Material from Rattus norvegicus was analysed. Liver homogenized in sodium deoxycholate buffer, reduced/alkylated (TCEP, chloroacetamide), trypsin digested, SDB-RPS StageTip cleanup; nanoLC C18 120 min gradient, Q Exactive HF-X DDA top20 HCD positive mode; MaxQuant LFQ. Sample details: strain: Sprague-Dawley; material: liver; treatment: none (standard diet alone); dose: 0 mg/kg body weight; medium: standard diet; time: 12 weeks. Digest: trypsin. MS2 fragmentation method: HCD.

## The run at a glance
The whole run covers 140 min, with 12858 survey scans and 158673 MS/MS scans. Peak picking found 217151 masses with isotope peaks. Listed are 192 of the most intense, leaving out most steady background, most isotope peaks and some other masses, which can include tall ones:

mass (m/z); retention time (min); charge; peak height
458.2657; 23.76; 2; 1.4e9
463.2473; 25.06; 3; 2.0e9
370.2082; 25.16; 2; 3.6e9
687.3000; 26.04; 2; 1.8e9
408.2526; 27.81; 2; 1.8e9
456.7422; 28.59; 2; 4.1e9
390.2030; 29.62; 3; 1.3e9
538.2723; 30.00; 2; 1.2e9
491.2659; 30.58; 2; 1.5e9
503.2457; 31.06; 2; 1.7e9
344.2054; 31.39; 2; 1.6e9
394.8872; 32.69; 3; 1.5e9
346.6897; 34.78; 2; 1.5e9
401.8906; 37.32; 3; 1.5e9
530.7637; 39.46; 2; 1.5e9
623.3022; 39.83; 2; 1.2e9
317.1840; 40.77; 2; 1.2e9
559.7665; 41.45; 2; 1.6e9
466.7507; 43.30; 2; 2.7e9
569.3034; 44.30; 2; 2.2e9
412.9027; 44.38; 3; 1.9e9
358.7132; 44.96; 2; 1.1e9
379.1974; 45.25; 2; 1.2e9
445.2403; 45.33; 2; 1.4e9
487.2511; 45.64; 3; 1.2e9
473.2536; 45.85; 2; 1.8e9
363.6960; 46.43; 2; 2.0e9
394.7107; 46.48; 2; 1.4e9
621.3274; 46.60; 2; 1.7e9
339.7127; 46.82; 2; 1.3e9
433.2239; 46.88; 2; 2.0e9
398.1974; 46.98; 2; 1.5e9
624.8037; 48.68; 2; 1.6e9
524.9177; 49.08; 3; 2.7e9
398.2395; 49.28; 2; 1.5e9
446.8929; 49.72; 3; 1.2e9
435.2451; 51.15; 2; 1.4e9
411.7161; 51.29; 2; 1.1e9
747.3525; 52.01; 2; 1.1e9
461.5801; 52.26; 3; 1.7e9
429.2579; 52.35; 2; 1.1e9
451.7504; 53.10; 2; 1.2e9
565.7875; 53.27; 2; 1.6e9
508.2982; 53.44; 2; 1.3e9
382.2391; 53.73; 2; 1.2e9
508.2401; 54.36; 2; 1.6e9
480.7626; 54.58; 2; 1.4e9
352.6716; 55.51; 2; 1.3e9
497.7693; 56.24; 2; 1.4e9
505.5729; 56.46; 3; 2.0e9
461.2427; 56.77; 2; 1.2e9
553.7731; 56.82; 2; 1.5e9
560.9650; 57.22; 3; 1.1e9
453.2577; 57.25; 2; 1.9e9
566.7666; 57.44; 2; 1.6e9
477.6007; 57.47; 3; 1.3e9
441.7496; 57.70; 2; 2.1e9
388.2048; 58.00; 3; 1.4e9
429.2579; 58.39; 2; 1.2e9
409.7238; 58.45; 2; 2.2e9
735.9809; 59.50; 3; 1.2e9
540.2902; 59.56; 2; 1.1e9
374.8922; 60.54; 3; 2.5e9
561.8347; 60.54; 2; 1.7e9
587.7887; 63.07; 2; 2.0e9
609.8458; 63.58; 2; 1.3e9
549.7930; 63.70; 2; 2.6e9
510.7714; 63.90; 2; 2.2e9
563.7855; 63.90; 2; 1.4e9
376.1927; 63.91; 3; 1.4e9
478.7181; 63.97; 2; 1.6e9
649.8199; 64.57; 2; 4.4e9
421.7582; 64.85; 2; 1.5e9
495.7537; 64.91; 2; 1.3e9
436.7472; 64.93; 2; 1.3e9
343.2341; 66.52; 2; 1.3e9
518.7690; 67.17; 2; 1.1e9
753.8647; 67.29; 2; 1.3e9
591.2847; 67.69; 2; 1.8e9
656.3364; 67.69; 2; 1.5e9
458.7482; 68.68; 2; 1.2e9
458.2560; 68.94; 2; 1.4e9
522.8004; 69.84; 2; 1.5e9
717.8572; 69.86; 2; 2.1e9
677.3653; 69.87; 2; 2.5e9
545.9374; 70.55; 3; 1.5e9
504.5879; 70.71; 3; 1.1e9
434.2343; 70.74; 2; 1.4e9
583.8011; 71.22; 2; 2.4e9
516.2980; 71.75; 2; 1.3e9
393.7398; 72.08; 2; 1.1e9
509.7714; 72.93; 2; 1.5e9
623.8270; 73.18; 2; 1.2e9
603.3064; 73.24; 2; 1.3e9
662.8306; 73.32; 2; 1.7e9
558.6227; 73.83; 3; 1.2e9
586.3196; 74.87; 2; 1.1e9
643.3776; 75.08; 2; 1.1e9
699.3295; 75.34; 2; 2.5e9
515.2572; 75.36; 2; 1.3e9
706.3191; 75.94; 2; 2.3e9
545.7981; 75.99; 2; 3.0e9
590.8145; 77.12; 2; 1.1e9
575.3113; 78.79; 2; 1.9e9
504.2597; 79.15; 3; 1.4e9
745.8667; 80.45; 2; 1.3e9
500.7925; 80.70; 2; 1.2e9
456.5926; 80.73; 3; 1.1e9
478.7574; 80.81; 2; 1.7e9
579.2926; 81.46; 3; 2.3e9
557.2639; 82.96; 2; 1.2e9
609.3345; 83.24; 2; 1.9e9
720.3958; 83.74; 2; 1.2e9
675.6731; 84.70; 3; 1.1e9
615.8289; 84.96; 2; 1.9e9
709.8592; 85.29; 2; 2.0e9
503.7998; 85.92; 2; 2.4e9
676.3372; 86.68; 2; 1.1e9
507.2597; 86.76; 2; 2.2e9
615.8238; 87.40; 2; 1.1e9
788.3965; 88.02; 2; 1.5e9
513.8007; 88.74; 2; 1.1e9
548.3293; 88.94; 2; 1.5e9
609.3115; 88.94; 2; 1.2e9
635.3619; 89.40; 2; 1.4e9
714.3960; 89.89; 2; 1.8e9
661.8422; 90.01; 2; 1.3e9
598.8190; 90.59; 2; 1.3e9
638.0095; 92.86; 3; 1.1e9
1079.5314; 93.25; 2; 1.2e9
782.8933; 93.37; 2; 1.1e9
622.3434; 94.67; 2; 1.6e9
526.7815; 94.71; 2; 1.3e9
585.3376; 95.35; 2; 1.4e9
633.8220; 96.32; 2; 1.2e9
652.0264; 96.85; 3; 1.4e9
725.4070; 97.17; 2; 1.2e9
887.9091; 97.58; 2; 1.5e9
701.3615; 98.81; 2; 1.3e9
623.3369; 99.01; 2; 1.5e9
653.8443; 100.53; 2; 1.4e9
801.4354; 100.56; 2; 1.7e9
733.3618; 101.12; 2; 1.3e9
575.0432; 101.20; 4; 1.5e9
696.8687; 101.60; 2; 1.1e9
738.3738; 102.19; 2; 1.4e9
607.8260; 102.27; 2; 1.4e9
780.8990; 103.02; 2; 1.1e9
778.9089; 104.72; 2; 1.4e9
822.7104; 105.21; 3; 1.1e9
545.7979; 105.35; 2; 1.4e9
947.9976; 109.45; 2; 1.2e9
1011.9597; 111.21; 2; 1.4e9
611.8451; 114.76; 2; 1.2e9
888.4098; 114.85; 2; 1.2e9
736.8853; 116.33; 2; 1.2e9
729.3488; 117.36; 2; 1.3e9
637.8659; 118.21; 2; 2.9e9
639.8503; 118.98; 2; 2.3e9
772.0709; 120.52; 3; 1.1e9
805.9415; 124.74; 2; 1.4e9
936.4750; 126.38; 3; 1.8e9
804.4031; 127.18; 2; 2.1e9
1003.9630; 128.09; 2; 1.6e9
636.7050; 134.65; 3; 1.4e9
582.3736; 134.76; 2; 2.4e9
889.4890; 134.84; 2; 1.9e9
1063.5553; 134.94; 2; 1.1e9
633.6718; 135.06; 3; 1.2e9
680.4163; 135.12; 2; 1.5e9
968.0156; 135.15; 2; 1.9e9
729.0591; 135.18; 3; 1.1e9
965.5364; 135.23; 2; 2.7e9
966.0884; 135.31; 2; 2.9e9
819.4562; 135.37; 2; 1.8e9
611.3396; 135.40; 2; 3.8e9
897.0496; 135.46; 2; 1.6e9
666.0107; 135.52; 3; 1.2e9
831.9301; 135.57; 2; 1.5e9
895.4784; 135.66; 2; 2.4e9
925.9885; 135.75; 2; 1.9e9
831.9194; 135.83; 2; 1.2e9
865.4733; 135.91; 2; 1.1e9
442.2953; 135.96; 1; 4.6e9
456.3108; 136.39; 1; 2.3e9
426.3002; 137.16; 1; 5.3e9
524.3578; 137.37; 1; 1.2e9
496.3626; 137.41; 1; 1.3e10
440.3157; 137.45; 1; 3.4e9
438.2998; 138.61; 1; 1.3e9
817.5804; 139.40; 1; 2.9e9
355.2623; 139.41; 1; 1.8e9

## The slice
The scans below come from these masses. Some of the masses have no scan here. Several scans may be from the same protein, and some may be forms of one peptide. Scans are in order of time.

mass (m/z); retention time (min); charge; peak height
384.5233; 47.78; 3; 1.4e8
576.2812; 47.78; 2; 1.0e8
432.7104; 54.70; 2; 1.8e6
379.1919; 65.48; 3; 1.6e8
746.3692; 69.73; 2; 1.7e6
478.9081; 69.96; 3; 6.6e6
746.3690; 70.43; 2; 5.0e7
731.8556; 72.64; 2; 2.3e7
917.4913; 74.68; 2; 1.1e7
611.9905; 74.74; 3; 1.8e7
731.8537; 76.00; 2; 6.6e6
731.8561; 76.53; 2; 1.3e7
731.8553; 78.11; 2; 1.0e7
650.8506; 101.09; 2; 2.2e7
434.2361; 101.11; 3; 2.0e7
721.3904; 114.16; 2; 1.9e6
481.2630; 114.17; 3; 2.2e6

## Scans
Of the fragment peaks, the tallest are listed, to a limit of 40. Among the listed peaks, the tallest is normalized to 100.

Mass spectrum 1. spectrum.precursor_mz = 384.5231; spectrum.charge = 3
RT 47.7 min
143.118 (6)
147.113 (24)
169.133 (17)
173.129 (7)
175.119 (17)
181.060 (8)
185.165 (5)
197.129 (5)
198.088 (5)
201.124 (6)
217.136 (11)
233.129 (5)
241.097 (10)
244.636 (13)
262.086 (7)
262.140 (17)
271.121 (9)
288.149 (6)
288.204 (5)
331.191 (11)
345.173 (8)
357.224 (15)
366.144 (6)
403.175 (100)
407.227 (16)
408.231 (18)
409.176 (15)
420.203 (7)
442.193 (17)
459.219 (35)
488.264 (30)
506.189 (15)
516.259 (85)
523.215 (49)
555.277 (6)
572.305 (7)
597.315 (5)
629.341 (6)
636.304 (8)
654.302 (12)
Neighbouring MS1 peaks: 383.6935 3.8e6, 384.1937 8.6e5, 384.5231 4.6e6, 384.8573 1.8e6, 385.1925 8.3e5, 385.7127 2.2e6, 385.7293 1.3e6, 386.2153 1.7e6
Identified fragments:
* 147.113 = y1 +K
* 262.140 = y2 +D
* 409.176 = y3 +M(ox)
* 523.215 = y4 +N
* 636.304 = y5 +L
* 288.149 = b2 +MR
* 403.175 = b3 +D
* 516.259 = b4 +I
* 629.341 = b5 +L
* 459.219 = y4-CH4SO
* 506.189 = y4-NH3
* 572.305 = y5-CH4SO
* 271.121 = b2-NH3
* 488.264 = a4
* 262.086 = internal NM(ox)
Sequence: MRDILNM(ox)DK (prob. 99%)

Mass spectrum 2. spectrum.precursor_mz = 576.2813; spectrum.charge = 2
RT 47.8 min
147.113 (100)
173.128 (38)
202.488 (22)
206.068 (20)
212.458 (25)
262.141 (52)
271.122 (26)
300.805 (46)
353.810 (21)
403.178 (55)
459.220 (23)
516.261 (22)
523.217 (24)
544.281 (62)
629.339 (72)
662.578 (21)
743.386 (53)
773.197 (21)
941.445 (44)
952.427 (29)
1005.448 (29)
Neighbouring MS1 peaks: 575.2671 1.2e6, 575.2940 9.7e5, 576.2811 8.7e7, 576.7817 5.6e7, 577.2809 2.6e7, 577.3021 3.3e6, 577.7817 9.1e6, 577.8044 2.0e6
Same neutral mass as scan 1, in a different charge state and at about the same time. Recurring here: that scan's b3, b4, b5, y1, y2 and y4.
Identified fragments:
* 147.113 = y1 +K
* 262.141 = y2 +D
* 523.217 = y4 +NM(ox)
* 403.178 = b3 +MRD
* 516.261 = b4 +I
* 629.339 = b5 +L
* 743.386 = b6 +N
* 1005.448 = b8 +M(ox)D
* 459.220 = y4-CH4SO
* 271.122 = b2-NH3
* 941.445 = b8-CH4SO
* 544.281 = precursor-CH4SO++
Sequence: MRDILNM(ox)DK (prob. 99%)

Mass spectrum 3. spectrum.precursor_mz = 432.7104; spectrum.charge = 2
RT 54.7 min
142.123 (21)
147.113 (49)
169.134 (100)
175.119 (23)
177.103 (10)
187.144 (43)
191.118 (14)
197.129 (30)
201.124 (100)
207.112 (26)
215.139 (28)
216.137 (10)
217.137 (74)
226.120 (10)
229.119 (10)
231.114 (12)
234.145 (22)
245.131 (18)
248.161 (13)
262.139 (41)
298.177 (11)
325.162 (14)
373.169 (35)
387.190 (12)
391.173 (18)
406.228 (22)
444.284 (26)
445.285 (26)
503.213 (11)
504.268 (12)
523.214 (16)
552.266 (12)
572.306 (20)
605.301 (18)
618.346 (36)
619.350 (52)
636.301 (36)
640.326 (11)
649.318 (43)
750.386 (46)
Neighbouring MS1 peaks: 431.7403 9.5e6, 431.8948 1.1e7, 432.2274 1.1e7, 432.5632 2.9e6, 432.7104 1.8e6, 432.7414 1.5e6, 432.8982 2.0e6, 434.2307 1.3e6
Compared with scan 1, this peptide measures about 287.14 Da lighter. The peaks in common include that scan's y1, y2, y4 and y5. Moved by the same mass: scan 1's b4 to 229.119 (b2 here).
Identified fragments:
* 147.113 = y1 +K
* 262.139 = y2 +D
* 523.214 = y4 +NM(ox)
* 636.301 = y5 +L
* 229.119 = b2 +DI
* 572.306 = y5-CH4SO
* 201.124 = a2
Sequence: DILNM(ox)DK (prob. 98%)

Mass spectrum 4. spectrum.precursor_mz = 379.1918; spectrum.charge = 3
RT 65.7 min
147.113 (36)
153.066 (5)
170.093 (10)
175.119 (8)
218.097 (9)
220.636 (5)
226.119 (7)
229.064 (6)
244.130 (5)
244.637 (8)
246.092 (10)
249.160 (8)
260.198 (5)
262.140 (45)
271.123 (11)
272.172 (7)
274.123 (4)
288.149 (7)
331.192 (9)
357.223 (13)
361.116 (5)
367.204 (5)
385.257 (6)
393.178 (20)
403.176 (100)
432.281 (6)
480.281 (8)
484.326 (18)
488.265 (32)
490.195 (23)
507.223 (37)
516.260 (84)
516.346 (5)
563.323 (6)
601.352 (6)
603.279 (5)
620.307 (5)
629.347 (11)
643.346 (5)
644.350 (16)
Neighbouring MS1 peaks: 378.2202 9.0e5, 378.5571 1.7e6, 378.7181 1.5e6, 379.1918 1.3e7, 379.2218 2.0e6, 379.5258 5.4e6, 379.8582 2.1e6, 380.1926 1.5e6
Against scan 1, the neutral mass is about 15.99 Da lighter. Recurring here: that scan's b2, b3, b4, b5, y1 and y2. Shifted by that mass: scan 1's y3 to 393.178, y4 to 507.223, y5 to 620.307.
Identified fragments:
* 147.113 = y1 +K
* 262.140 = y2 +D
* 393.178 = y3 +M
* 507.223 = y4 +N
* 620.307 = y5 +L
* 288.149 = b2 +MR
* 403.176 = b3 +D
* 516.260 = b4 +I
* 629.347 = b5 +L
* 244.130 = y2-H2O
* 490.195 = y4-NH3
* 603.279 = y5-NH3
* 271.123 = b2-NH3
* 488.265 = a4
* 601.352 = a5
* 218.097 = internal NM-CO
* 246.092 = internal NM
* 361.116 = internal NMD
Sequence: MRDILNMDK (prob. 99%)

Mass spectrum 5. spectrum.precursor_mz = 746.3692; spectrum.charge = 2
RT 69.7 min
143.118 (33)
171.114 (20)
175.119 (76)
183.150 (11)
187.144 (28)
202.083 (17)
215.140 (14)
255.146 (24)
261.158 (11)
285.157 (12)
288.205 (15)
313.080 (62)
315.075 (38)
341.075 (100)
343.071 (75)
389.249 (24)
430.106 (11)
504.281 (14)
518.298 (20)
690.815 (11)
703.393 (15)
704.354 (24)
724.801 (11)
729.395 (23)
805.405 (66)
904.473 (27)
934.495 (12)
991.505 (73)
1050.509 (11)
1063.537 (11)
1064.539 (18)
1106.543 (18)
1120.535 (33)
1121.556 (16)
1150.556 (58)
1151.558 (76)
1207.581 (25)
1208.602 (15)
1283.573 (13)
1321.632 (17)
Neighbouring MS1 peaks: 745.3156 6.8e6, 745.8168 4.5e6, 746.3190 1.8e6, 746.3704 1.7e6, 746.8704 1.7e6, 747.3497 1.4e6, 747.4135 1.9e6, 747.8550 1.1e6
Identified fragments:
* 175.119 = y1 +R
* 288.205 = y2 +L
* 389.249 = y3 +T
* 518.298 = y4 +E
* 704.354 = y5 +E(cam)
* 805.405 = y6 +T
* 904.473 = y7 +V
* 991.505 = y8 +S
* 1120.535 = y9 +E
* 1207.581 = y10 +S
* 1321.632 = y11 +N
* 171.114 = b2 +GL
* 285.157 = b3 +N
* 143.118 = a2
Sequence: GLNSESVTE(cam)ETLR (prob. 70%)

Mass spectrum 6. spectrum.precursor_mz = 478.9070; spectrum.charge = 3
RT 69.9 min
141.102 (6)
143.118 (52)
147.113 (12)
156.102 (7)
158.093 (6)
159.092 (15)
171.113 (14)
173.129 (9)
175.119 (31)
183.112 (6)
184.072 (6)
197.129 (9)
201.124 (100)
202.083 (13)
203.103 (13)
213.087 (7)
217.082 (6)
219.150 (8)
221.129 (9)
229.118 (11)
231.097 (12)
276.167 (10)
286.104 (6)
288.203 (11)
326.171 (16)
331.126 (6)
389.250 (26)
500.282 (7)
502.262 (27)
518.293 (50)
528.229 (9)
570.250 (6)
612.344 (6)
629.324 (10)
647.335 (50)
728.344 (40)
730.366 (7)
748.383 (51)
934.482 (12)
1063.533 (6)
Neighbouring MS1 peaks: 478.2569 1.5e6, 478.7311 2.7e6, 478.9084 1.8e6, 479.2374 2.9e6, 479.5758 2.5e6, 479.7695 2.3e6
Identified fragments:
* 175.119 = y1 +R
* 288.203 = y2 +L
* 389.250 = y3 +T
* 518.293 = y4 +E
* 647.335 = y5 +E
* 748.383 = y6 +T
* 934.482 = y8 +SV
* 1063.533 = y9 +E
* 171.113 = b2 +GL
* 158.093 = y1-NH3
* 500.282 = y4-H2O
* 629.324 = y5-H2O
* 730.366 = y6-H2O
* 570.250 = b6-H2O
* 143.118 = a2
* 173.129 = internal VT-CO
* 183.112 = internal VT-H2O
* 184.072 = internal NS-H2O
* 201.124 = internal VT
* 202.083 = internal NS
* 203.103 = internal TE-CO
* 213.087 = internal TE-H2O
* 217.082 = internal SE
* 231.097 = internal TE
* 331.126 = internal NSE
Sequence: GLNSESVTEETLR (prob. 99%)

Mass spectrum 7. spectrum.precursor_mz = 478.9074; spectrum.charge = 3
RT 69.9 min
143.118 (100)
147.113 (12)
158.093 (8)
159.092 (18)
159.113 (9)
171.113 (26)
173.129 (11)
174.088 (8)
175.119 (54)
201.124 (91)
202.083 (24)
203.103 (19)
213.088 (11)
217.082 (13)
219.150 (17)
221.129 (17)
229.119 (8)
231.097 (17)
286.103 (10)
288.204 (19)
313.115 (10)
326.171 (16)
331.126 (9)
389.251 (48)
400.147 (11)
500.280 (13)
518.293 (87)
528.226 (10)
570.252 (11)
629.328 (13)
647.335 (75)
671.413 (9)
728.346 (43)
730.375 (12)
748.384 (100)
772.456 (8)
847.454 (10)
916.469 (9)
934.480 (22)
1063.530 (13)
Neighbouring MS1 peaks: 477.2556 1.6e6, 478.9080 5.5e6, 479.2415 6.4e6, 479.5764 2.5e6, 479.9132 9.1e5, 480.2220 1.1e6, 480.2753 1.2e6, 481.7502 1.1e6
Same precursor as scan 6 and at about the same time. Shared peaks include that scan's y1, y2, y3, y4, y5, y6, y8 and y9.
Identified fragments:
* 175.119 = y1 +R
* 288.204 = y2 +L
* 389.251 = y3 +T
* 518.293 = y4 +E
* 647.335 = y5 +E
* 748.384 = y6 +T
* 847.454 = y7 +V
* 934.480 = y8 +S
* 1063.530 = y9 +E
* 171.113 = b2 +GL
* 158.093 = y1-NH3
* 500.280 = y4-H2O
* 629.328 = y5-H2O
* 730.375 = y6-H2O
* 916.469 = y8-H2O
* 570.252 = b6-H2O
* 143.118 = a2
* 173.129 = internal VT-CO
* 174.088 = internal NS-CO
* 201.124 = internal VT
* 202.083 = internal NS
* 203.103 = internal TE-CO
* 213.088 = internal TE-H2O
* 217.082 = internal SE
* 231.097 = internal TE
* 313.115 = internal NSE-H2O
* 331.126 = internal NSE
Sequence: GLNSESVTEETLR (prob. 99%)

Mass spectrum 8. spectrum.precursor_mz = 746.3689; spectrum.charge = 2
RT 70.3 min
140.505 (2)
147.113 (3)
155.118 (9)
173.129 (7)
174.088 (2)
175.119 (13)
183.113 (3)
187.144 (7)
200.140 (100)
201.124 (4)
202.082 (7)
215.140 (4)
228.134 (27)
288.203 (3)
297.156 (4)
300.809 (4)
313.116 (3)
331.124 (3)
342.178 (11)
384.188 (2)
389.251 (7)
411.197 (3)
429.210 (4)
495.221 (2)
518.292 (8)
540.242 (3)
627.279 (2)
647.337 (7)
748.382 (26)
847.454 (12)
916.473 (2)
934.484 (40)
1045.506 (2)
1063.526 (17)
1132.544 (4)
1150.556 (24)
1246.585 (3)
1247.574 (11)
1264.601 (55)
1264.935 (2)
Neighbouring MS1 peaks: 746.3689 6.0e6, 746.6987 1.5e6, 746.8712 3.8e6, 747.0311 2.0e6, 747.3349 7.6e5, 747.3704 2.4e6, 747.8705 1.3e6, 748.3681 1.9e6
Relative to scan 7, this peptide measures about 57.02 Da heavier. Recurring here: that scan's y2, y3, y4, y5, y6, y7, y8 and y9. Shifted by that mass: scan 7's b2 to 228.134.
Identified fragments:
* 175.119 = y1 +R
* 288.203 = y2 +L
* 389.251 = y3 +T
* 518.292 = y4 +E
* 647.337 = y5 +E
* 748.382 = y6 +T
* 847.454 = y7 +V
* 934.484 = y8 +S
* 1063.526 = y9 +E
* 1150.556 = y10 +S
* 1264.601 = y11 +N
* 228.134 = b2 +(cam)-GL
* 342.178 = b3 +N
* 429.210 = b4 +S
* 916.473 = y8-H2O
* 1132.544 = y10-H2O
* 1246.585 = y11-H2O
* 1247.574 = y11-NH3
* 411.197 = b4-H2O
* 540.242 = b5-H2O
* 627.279 = b6-H2O
* 200.140 = a2
* 173.129 = internal VT-CO
* 174.088 = internal NS-CO
* 183.113 = internal VT-H2O
* 187.144 = internal TL-CO
* 201.124 = internal VT
* 202.082 = internal NS
* 215.140 = internal TL
* 313.116 = internal NSE-H2O
* 331.124 = internal NSE
Sequence: (cam)-GLNSESVTEETLR (prob. 50%)

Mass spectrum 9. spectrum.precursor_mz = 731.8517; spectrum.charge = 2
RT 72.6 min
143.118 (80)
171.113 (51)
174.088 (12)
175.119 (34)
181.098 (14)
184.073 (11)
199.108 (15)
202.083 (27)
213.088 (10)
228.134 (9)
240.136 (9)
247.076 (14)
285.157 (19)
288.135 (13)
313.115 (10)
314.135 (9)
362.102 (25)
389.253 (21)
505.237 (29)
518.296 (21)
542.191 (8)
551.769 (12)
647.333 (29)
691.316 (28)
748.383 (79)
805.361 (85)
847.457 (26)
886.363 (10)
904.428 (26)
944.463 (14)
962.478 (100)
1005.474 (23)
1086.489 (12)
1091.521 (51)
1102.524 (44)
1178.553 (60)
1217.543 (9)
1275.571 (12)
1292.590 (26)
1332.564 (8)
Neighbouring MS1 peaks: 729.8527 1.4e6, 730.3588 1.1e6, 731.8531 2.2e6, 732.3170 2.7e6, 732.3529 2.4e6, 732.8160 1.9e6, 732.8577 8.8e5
Compared with scan 7, the neutral mass is about 27.99 Da heavier. Recurring here: scan 7's b2, y1, y3, y4, y5, y6 and y7. Shifted by that mass: scan 7's y8 to 962.478, y9 to 1091.521.
Identified fragments:
* 175.119 = y1 +R
* 389.253 = y3 +TL
* 518.296 = y4 +E
* 647.333 = y5 +E
* 748.383 = y6 +T
* 847.457 = y7 +V
* 962.478 = y8 +S(fo)
* 1091.521 = y9 +E
* 1178.553 = y10 +S
* 1292.590 = y11 +N
* 171.113 = b2 +GL
* 285.157 = b3 +N
* 944.463 = y8-H2O
* 1275.571 = y11-NH3
* 143.118 = a2
* 174.088 = internal NS-CO
* 184.073 = internal NS-H2O
* 202.083 = internal NS
* 228.134 = internal LN
Sequence: GLNSES(fo)VTEETLR (prob. 90%)

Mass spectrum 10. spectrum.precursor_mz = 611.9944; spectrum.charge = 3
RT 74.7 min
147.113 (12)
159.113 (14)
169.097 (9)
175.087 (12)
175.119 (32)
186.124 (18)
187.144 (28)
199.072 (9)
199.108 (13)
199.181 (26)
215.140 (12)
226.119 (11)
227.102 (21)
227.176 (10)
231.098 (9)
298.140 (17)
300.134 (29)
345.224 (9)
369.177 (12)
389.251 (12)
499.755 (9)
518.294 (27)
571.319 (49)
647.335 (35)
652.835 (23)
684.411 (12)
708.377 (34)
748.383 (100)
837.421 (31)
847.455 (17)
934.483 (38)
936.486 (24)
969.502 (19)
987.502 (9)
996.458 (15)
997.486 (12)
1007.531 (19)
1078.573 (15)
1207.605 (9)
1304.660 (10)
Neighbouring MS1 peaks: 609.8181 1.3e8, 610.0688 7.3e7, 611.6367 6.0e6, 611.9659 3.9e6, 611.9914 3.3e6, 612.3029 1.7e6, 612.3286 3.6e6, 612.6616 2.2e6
Identified fragments:
* 175.119 = y1 +R
* 389.251 = y3 +TL
* 518.294 = y4 +E
* 647.335 = y5 +E
* 748.383 = y6 +T
* 847.455 = y7 +V
* 934.483 = y8 +S
* 215.140 = b2 +TL
* 684.411 = b6
* 987.502 = b9 +SES
* 186.124 = y3-H2O++
* 969.502 = b9-H2O
* 187.144 = a2
* 231.098 = internal TE
Sequence: TLK(cam)GLNSESVTEETLR (prob. 35%)

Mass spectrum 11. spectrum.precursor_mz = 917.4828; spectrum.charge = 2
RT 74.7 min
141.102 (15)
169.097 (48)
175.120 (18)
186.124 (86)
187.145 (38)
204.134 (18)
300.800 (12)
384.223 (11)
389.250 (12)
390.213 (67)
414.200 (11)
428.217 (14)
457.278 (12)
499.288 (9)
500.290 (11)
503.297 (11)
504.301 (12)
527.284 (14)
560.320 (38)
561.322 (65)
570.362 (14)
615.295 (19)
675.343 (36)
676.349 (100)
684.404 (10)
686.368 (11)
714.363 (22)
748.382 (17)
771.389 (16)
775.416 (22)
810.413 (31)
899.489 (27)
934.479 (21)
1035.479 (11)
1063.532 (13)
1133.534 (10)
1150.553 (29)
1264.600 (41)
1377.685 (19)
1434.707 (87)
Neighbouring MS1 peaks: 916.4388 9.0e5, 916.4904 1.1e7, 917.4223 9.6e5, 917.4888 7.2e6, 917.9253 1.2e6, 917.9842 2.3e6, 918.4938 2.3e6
Compared with scan 7, the neutral mass is about 399.25 Da heavier. The peaks in common include scan 7's y1, y3, y6, y8 and y9. Moved by the same mass: that scan's b2 to 570.362 (b5 here).
Identified fragments:
* 175.120 = y1 +R
* 389.250 = y3 +TL
* 748.382 = y6 +TEE
* 934.479 = y8 +SV
* 1063.532 = y9 +E
* 1150.553 = y10 +S
* 1264.600 = y11 +N
* 1377.685 = y12 +L
* 1434.707 = y13 +G
* 810.413 = y14++ +K(cam)
* 457.278 = b4
* 570.362 = b5 +L
* 684.404 = b6 +N
* 1133.534 = y10-NH3
* 714.363 = b13-H2O++
* 187.145 = a2
Sequence: TLK(cam)GLNSESVTEETLR (prob. 90%)

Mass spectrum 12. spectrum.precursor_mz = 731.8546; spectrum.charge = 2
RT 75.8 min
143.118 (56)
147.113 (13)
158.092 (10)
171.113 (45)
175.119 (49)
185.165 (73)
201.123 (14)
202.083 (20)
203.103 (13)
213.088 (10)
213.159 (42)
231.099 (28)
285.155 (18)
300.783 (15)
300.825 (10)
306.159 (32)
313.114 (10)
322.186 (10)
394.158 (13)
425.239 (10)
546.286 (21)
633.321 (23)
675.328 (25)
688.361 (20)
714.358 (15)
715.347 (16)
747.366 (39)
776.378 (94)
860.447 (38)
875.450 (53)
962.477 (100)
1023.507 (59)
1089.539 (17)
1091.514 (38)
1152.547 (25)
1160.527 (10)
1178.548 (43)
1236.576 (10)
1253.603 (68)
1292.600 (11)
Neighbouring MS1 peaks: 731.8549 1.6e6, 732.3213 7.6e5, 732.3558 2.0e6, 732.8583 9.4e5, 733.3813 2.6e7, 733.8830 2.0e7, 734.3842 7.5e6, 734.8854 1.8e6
The same precursor as scan 9, but 3 min later. A modification may sit on another residue here, which would move the fragments between the two sites. Recurring here: that scan's b2, b3, y1, y8, y9, y10 and y11.
Identified fragments:
* 175.119 = y1 +R
* 546.286 = y4 +ET(fo)L
* 675.328 = y5 +E
* 776.378 = y6 +T
* 875.450 = y7 +V
* 962.477 = y8 +S
* 1091.514 = y9 +E
* 1178.548 = y10 +S
* 1292.600 = y11 +N
* 171.113 = b2 +GL
* 285.155 = b3 +N
* 158.092 = y1-NH3
* 1160.527 = y10-H2O
* 143.118 = a2
* 201.123 = internal VT
* 202.083 = internal NS
* 203.103 = internal TE-CO
* 213.088 = internal TE-H2O
* 231.099 = internal TE
Sequence: GLNSESVTEET(fo)LR (prob. 85%)

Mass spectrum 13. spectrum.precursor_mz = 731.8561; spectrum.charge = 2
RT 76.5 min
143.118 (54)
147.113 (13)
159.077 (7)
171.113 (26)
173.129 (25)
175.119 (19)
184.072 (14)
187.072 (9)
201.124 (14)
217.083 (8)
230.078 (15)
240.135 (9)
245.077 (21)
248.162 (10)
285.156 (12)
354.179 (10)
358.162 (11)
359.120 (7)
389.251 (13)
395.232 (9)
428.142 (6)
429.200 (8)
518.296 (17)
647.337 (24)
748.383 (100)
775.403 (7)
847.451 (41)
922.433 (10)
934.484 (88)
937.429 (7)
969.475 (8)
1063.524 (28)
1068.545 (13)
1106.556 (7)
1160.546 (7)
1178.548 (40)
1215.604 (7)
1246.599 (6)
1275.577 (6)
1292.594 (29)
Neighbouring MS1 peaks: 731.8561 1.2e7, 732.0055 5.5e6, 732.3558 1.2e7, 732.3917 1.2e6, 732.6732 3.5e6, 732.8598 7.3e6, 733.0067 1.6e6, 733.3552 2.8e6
Same precursor as scan 12. A modification may sit on another residue here, which would move the fragments between the two sites. Recurring here: that scan's b2, b3, y1, y10 and y11.
Identified fragments:
* 175.119 = y1 +R
* 389.251 = y3 +TL
* 518.296 = y4 +E
* 647.337 = y5 +E
* 748.383 = y6 +T
* 847.451 = y7 +V
* 934.484 = y8 +S
* 1063.524 = y9 +E
* 1178.548 = y10 +S(fo)
* 1292.594 = y11 +N
* 171.113 = b2 +GL
* 285.156 = b3 +N
* 1160.546 = y10-H2O
* 1275.577 = y11-NH3
* 143.118 = a2
* 173.129 = internal VT-CO
* 201.124 = internal VT
* 217.083 = internal ES
* 230.078 = internal NS(fo)
* 245.077 = internal S(fo)E
* 359.120 = internal NS(fo)E
Sequence: GLNS(fo)ESVTEETLR (prob. 90%)

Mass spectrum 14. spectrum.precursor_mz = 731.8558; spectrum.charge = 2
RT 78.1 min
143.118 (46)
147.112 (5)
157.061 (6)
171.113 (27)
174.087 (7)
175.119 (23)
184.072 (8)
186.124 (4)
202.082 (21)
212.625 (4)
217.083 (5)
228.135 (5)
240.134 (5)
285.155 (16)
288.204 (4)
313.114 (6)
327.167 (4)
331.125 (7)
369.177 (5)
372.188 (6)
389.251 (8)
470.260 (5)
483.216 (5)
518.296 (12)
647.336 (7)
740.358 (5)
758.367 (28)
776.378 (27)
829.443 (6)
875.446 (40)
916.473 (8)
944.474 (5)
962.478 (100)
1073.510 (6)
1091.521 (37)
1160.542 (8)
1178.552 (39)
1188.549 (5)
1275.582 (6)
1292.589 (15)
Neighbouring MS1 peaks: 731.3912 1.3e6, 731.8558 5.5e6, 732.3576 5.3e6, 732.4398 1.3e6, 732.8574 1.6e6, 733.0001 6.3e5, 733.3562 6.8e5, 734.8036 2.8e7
The same precursor as scan 13, but 2 min later. A modification may sit on another residue here, which would move the fragments between the two sites. Shared peaks include scan 13's b2, b3, y1, y3, y4, y5, y10 and y11.
Identified fragments:
* 175.119 = y1 +R
* 288.204 = y2 +L
* 389.251 = y3 +T
* 518.296 = y4 +E
* 647.336 = y5 +E
* 776.378 = y6 +T(fo)
* 875.446 = y7 +V
* 962.478 = y8 +S
* 1091.521 = y9 +E
* 1178.552 = y10 +S
* 1292.589 = y11 +N
* 171.113 = b2 +GL
* 285.155 = b3 +N
* 372.188 = b4 +S
* 758.367 = y6-H2O
* 944.474 = y8-H2O
* 1073.510 = y9-H2O
* 1160.542 = y10-H2O
* 483.216 = b5-H2O
* 143.118 = a2
* 174.087 = internal NS-CO
* 184.072 = internal NS-H2O
* 202.082 = internal NS
* 217.083 = internal SE
* 228.135 = internal LN
* 313.114 = internal NSE-H2O
* 331.125 = internal NSE
Sequence: GLNSESVT(fo)EETLR (prob. 90%)

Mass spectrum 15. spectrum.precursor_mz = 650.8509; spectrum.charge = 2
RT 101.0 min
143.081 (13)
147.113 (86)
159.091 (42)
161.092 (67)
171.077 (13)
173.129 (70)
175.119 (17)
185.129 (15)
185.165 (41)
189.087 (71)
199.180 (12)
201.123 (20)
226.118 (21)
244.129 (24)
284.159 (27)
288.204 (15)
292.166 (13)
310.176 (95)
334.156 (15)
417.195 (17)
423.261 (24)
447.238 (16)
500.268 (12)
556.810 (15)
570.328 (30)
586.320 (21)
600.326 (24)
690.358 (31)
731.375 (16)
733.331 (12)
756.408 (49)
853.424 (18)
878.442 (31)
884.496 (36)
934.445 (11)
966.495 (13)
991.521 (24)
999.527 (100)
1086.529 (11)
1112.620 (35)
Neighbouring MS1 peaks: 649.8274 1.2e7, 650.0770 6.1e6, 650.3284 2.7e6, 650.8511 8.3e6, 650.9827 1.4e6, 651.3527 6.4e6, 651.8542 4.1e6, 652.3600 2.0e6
Identified fragments:
* 147.113 = y1 +K
* 310.176 = y2 +Y
* 423.261 = y3 +L
* 570.328 = y4 +F
* 756.408 = y5 +W
* 884.496 = y6 +K
* 999.527 = y7 +D
* 500.268 = y7++
* 1112.620 = y8 +I
* 556.810 = y8++
* 600.326 = y9++ +S
* 189.087 = b2 +TS
* 417.195 = b4 +ID
* 731.375 = b6 +KW
* 878.442 = b7 +F
* 991.521 = b8 +L
* 292.166 = y2-H2O
* 171.077 = b2-H2O
* 284.159 = b3-H2O
* 161.092 = a2
* 173.129 = internal SI-CO
* 201.123 = internal SI
* 244.129 = internal DK
* 334.156 = internal WF
* 447.238 = internal WFL
* 159.091 = imm. W
Sequence: TSIDKWFLYK (prob. 99%)

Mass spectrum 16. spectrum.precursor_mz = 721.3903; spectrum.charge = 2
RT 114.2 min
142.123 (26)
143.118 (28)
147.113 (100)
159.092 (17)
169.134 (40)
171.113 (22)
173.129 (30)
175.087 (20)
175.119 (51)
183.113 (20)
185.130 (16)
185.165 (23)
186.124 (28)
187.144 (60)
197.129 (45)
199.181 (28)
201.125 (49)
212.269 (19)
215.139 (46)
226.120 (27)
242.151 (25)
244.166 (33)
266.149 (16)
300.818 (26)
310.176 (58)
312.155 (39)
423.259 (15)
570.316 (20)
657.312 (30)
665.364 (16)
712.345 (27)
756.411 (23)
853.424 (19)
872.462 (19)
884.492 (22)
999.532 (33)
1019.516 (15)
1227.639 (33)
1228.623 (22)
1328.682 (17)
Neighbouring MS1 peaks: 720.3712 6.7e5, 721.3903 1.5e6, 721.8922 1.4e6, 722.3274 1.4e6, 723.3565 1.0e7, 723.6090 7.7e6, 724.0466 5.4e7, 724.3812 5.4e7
Compared with scan 15, the neutral mass is about 141.08 Da heavier. Shared peaks include that scan's y1, y2, y3, y5, y6 and y7. Moved by the same mass: scan 15's b6 to 872.462 (b7 here), b7 to 1019.516 (b8 here).
Identified fragments:
* 147.113 = y1 +K
* 310.176 = y2 +Y
* 423.259 = y3 +L
* 756.411 = y5 +WF
* 884.492 = y6 +K
* 999.532 = y7 +D
* 1227.639 = y9 +S(fo)I
* 1328.682 = y10 +T
* 215.139 = b2 +LT
* 872.462 = b7
* 1019.516 = b8 +F
* 197.129 = b2-H2O
* 312.155 = b3-H2O
* 187.144 = a2
* 159.092 = imm. W
Sequence: LTS(fo)IDKWFLYK (prob. 90%)

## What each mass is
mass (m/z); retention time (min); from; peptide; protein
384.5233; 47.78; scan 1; MRDILNM(ox)DK; Cps1
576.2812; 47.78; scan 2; MRDILNM(ox)DK; Cps1
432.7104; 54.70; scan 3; DILNM(ox)DK; Cps1
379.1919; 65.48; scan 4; MRDILNMDK; Cps1
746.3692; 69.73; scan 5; GLNSESVTE(cam)ETLR (uncertain); Cps1, if the peptide is right
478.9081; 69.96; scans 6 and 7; GLNSESVTEETLR; Cps1
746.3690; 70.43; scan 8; (cam)-GLNSESVTEETLR (uncertain); Cps1, if the peptide is right
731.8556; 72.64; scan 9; GLNSES(fo)VTEETLR; Cps1
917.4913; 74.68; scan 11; TLK(cam)GLNSESVTEETLR; Cps1
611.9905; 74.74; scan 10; TLK(cam)GLNSESVTEETLR (only a guess); Cps1, if the peptide is right
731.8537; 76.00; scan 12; GLNSESVTEET(fo)LR; Cps1
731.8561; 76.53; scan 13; GLNS(fo)ESVTEETLR; Cps1
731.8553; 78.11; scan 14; GLNSESVT(fo)EETLR; Cps1
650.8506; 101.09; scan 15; TSIDKWFLYK; Cps1
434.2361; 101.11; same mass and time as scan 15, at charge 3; TSIDKWFLYK; Cps1
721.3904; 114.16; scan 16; LTS(fo)IDKWFLYK; Cps1
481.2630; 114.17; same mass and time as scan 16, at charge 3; LTS(fo)IDKWFLYK; Cps1

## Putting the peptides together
- Scans 1, 2, 3, 4, 6, 7, 9, 11, 12, 13, 14, 15 and 16: 6 peptides of Carbamoyl-phosphate synthase [ammonia], mitochondrial (Cps1, P07756). These scans cover residues 870-905 of its 1500 residues. Scans 5, 8 and 10 may belong here too.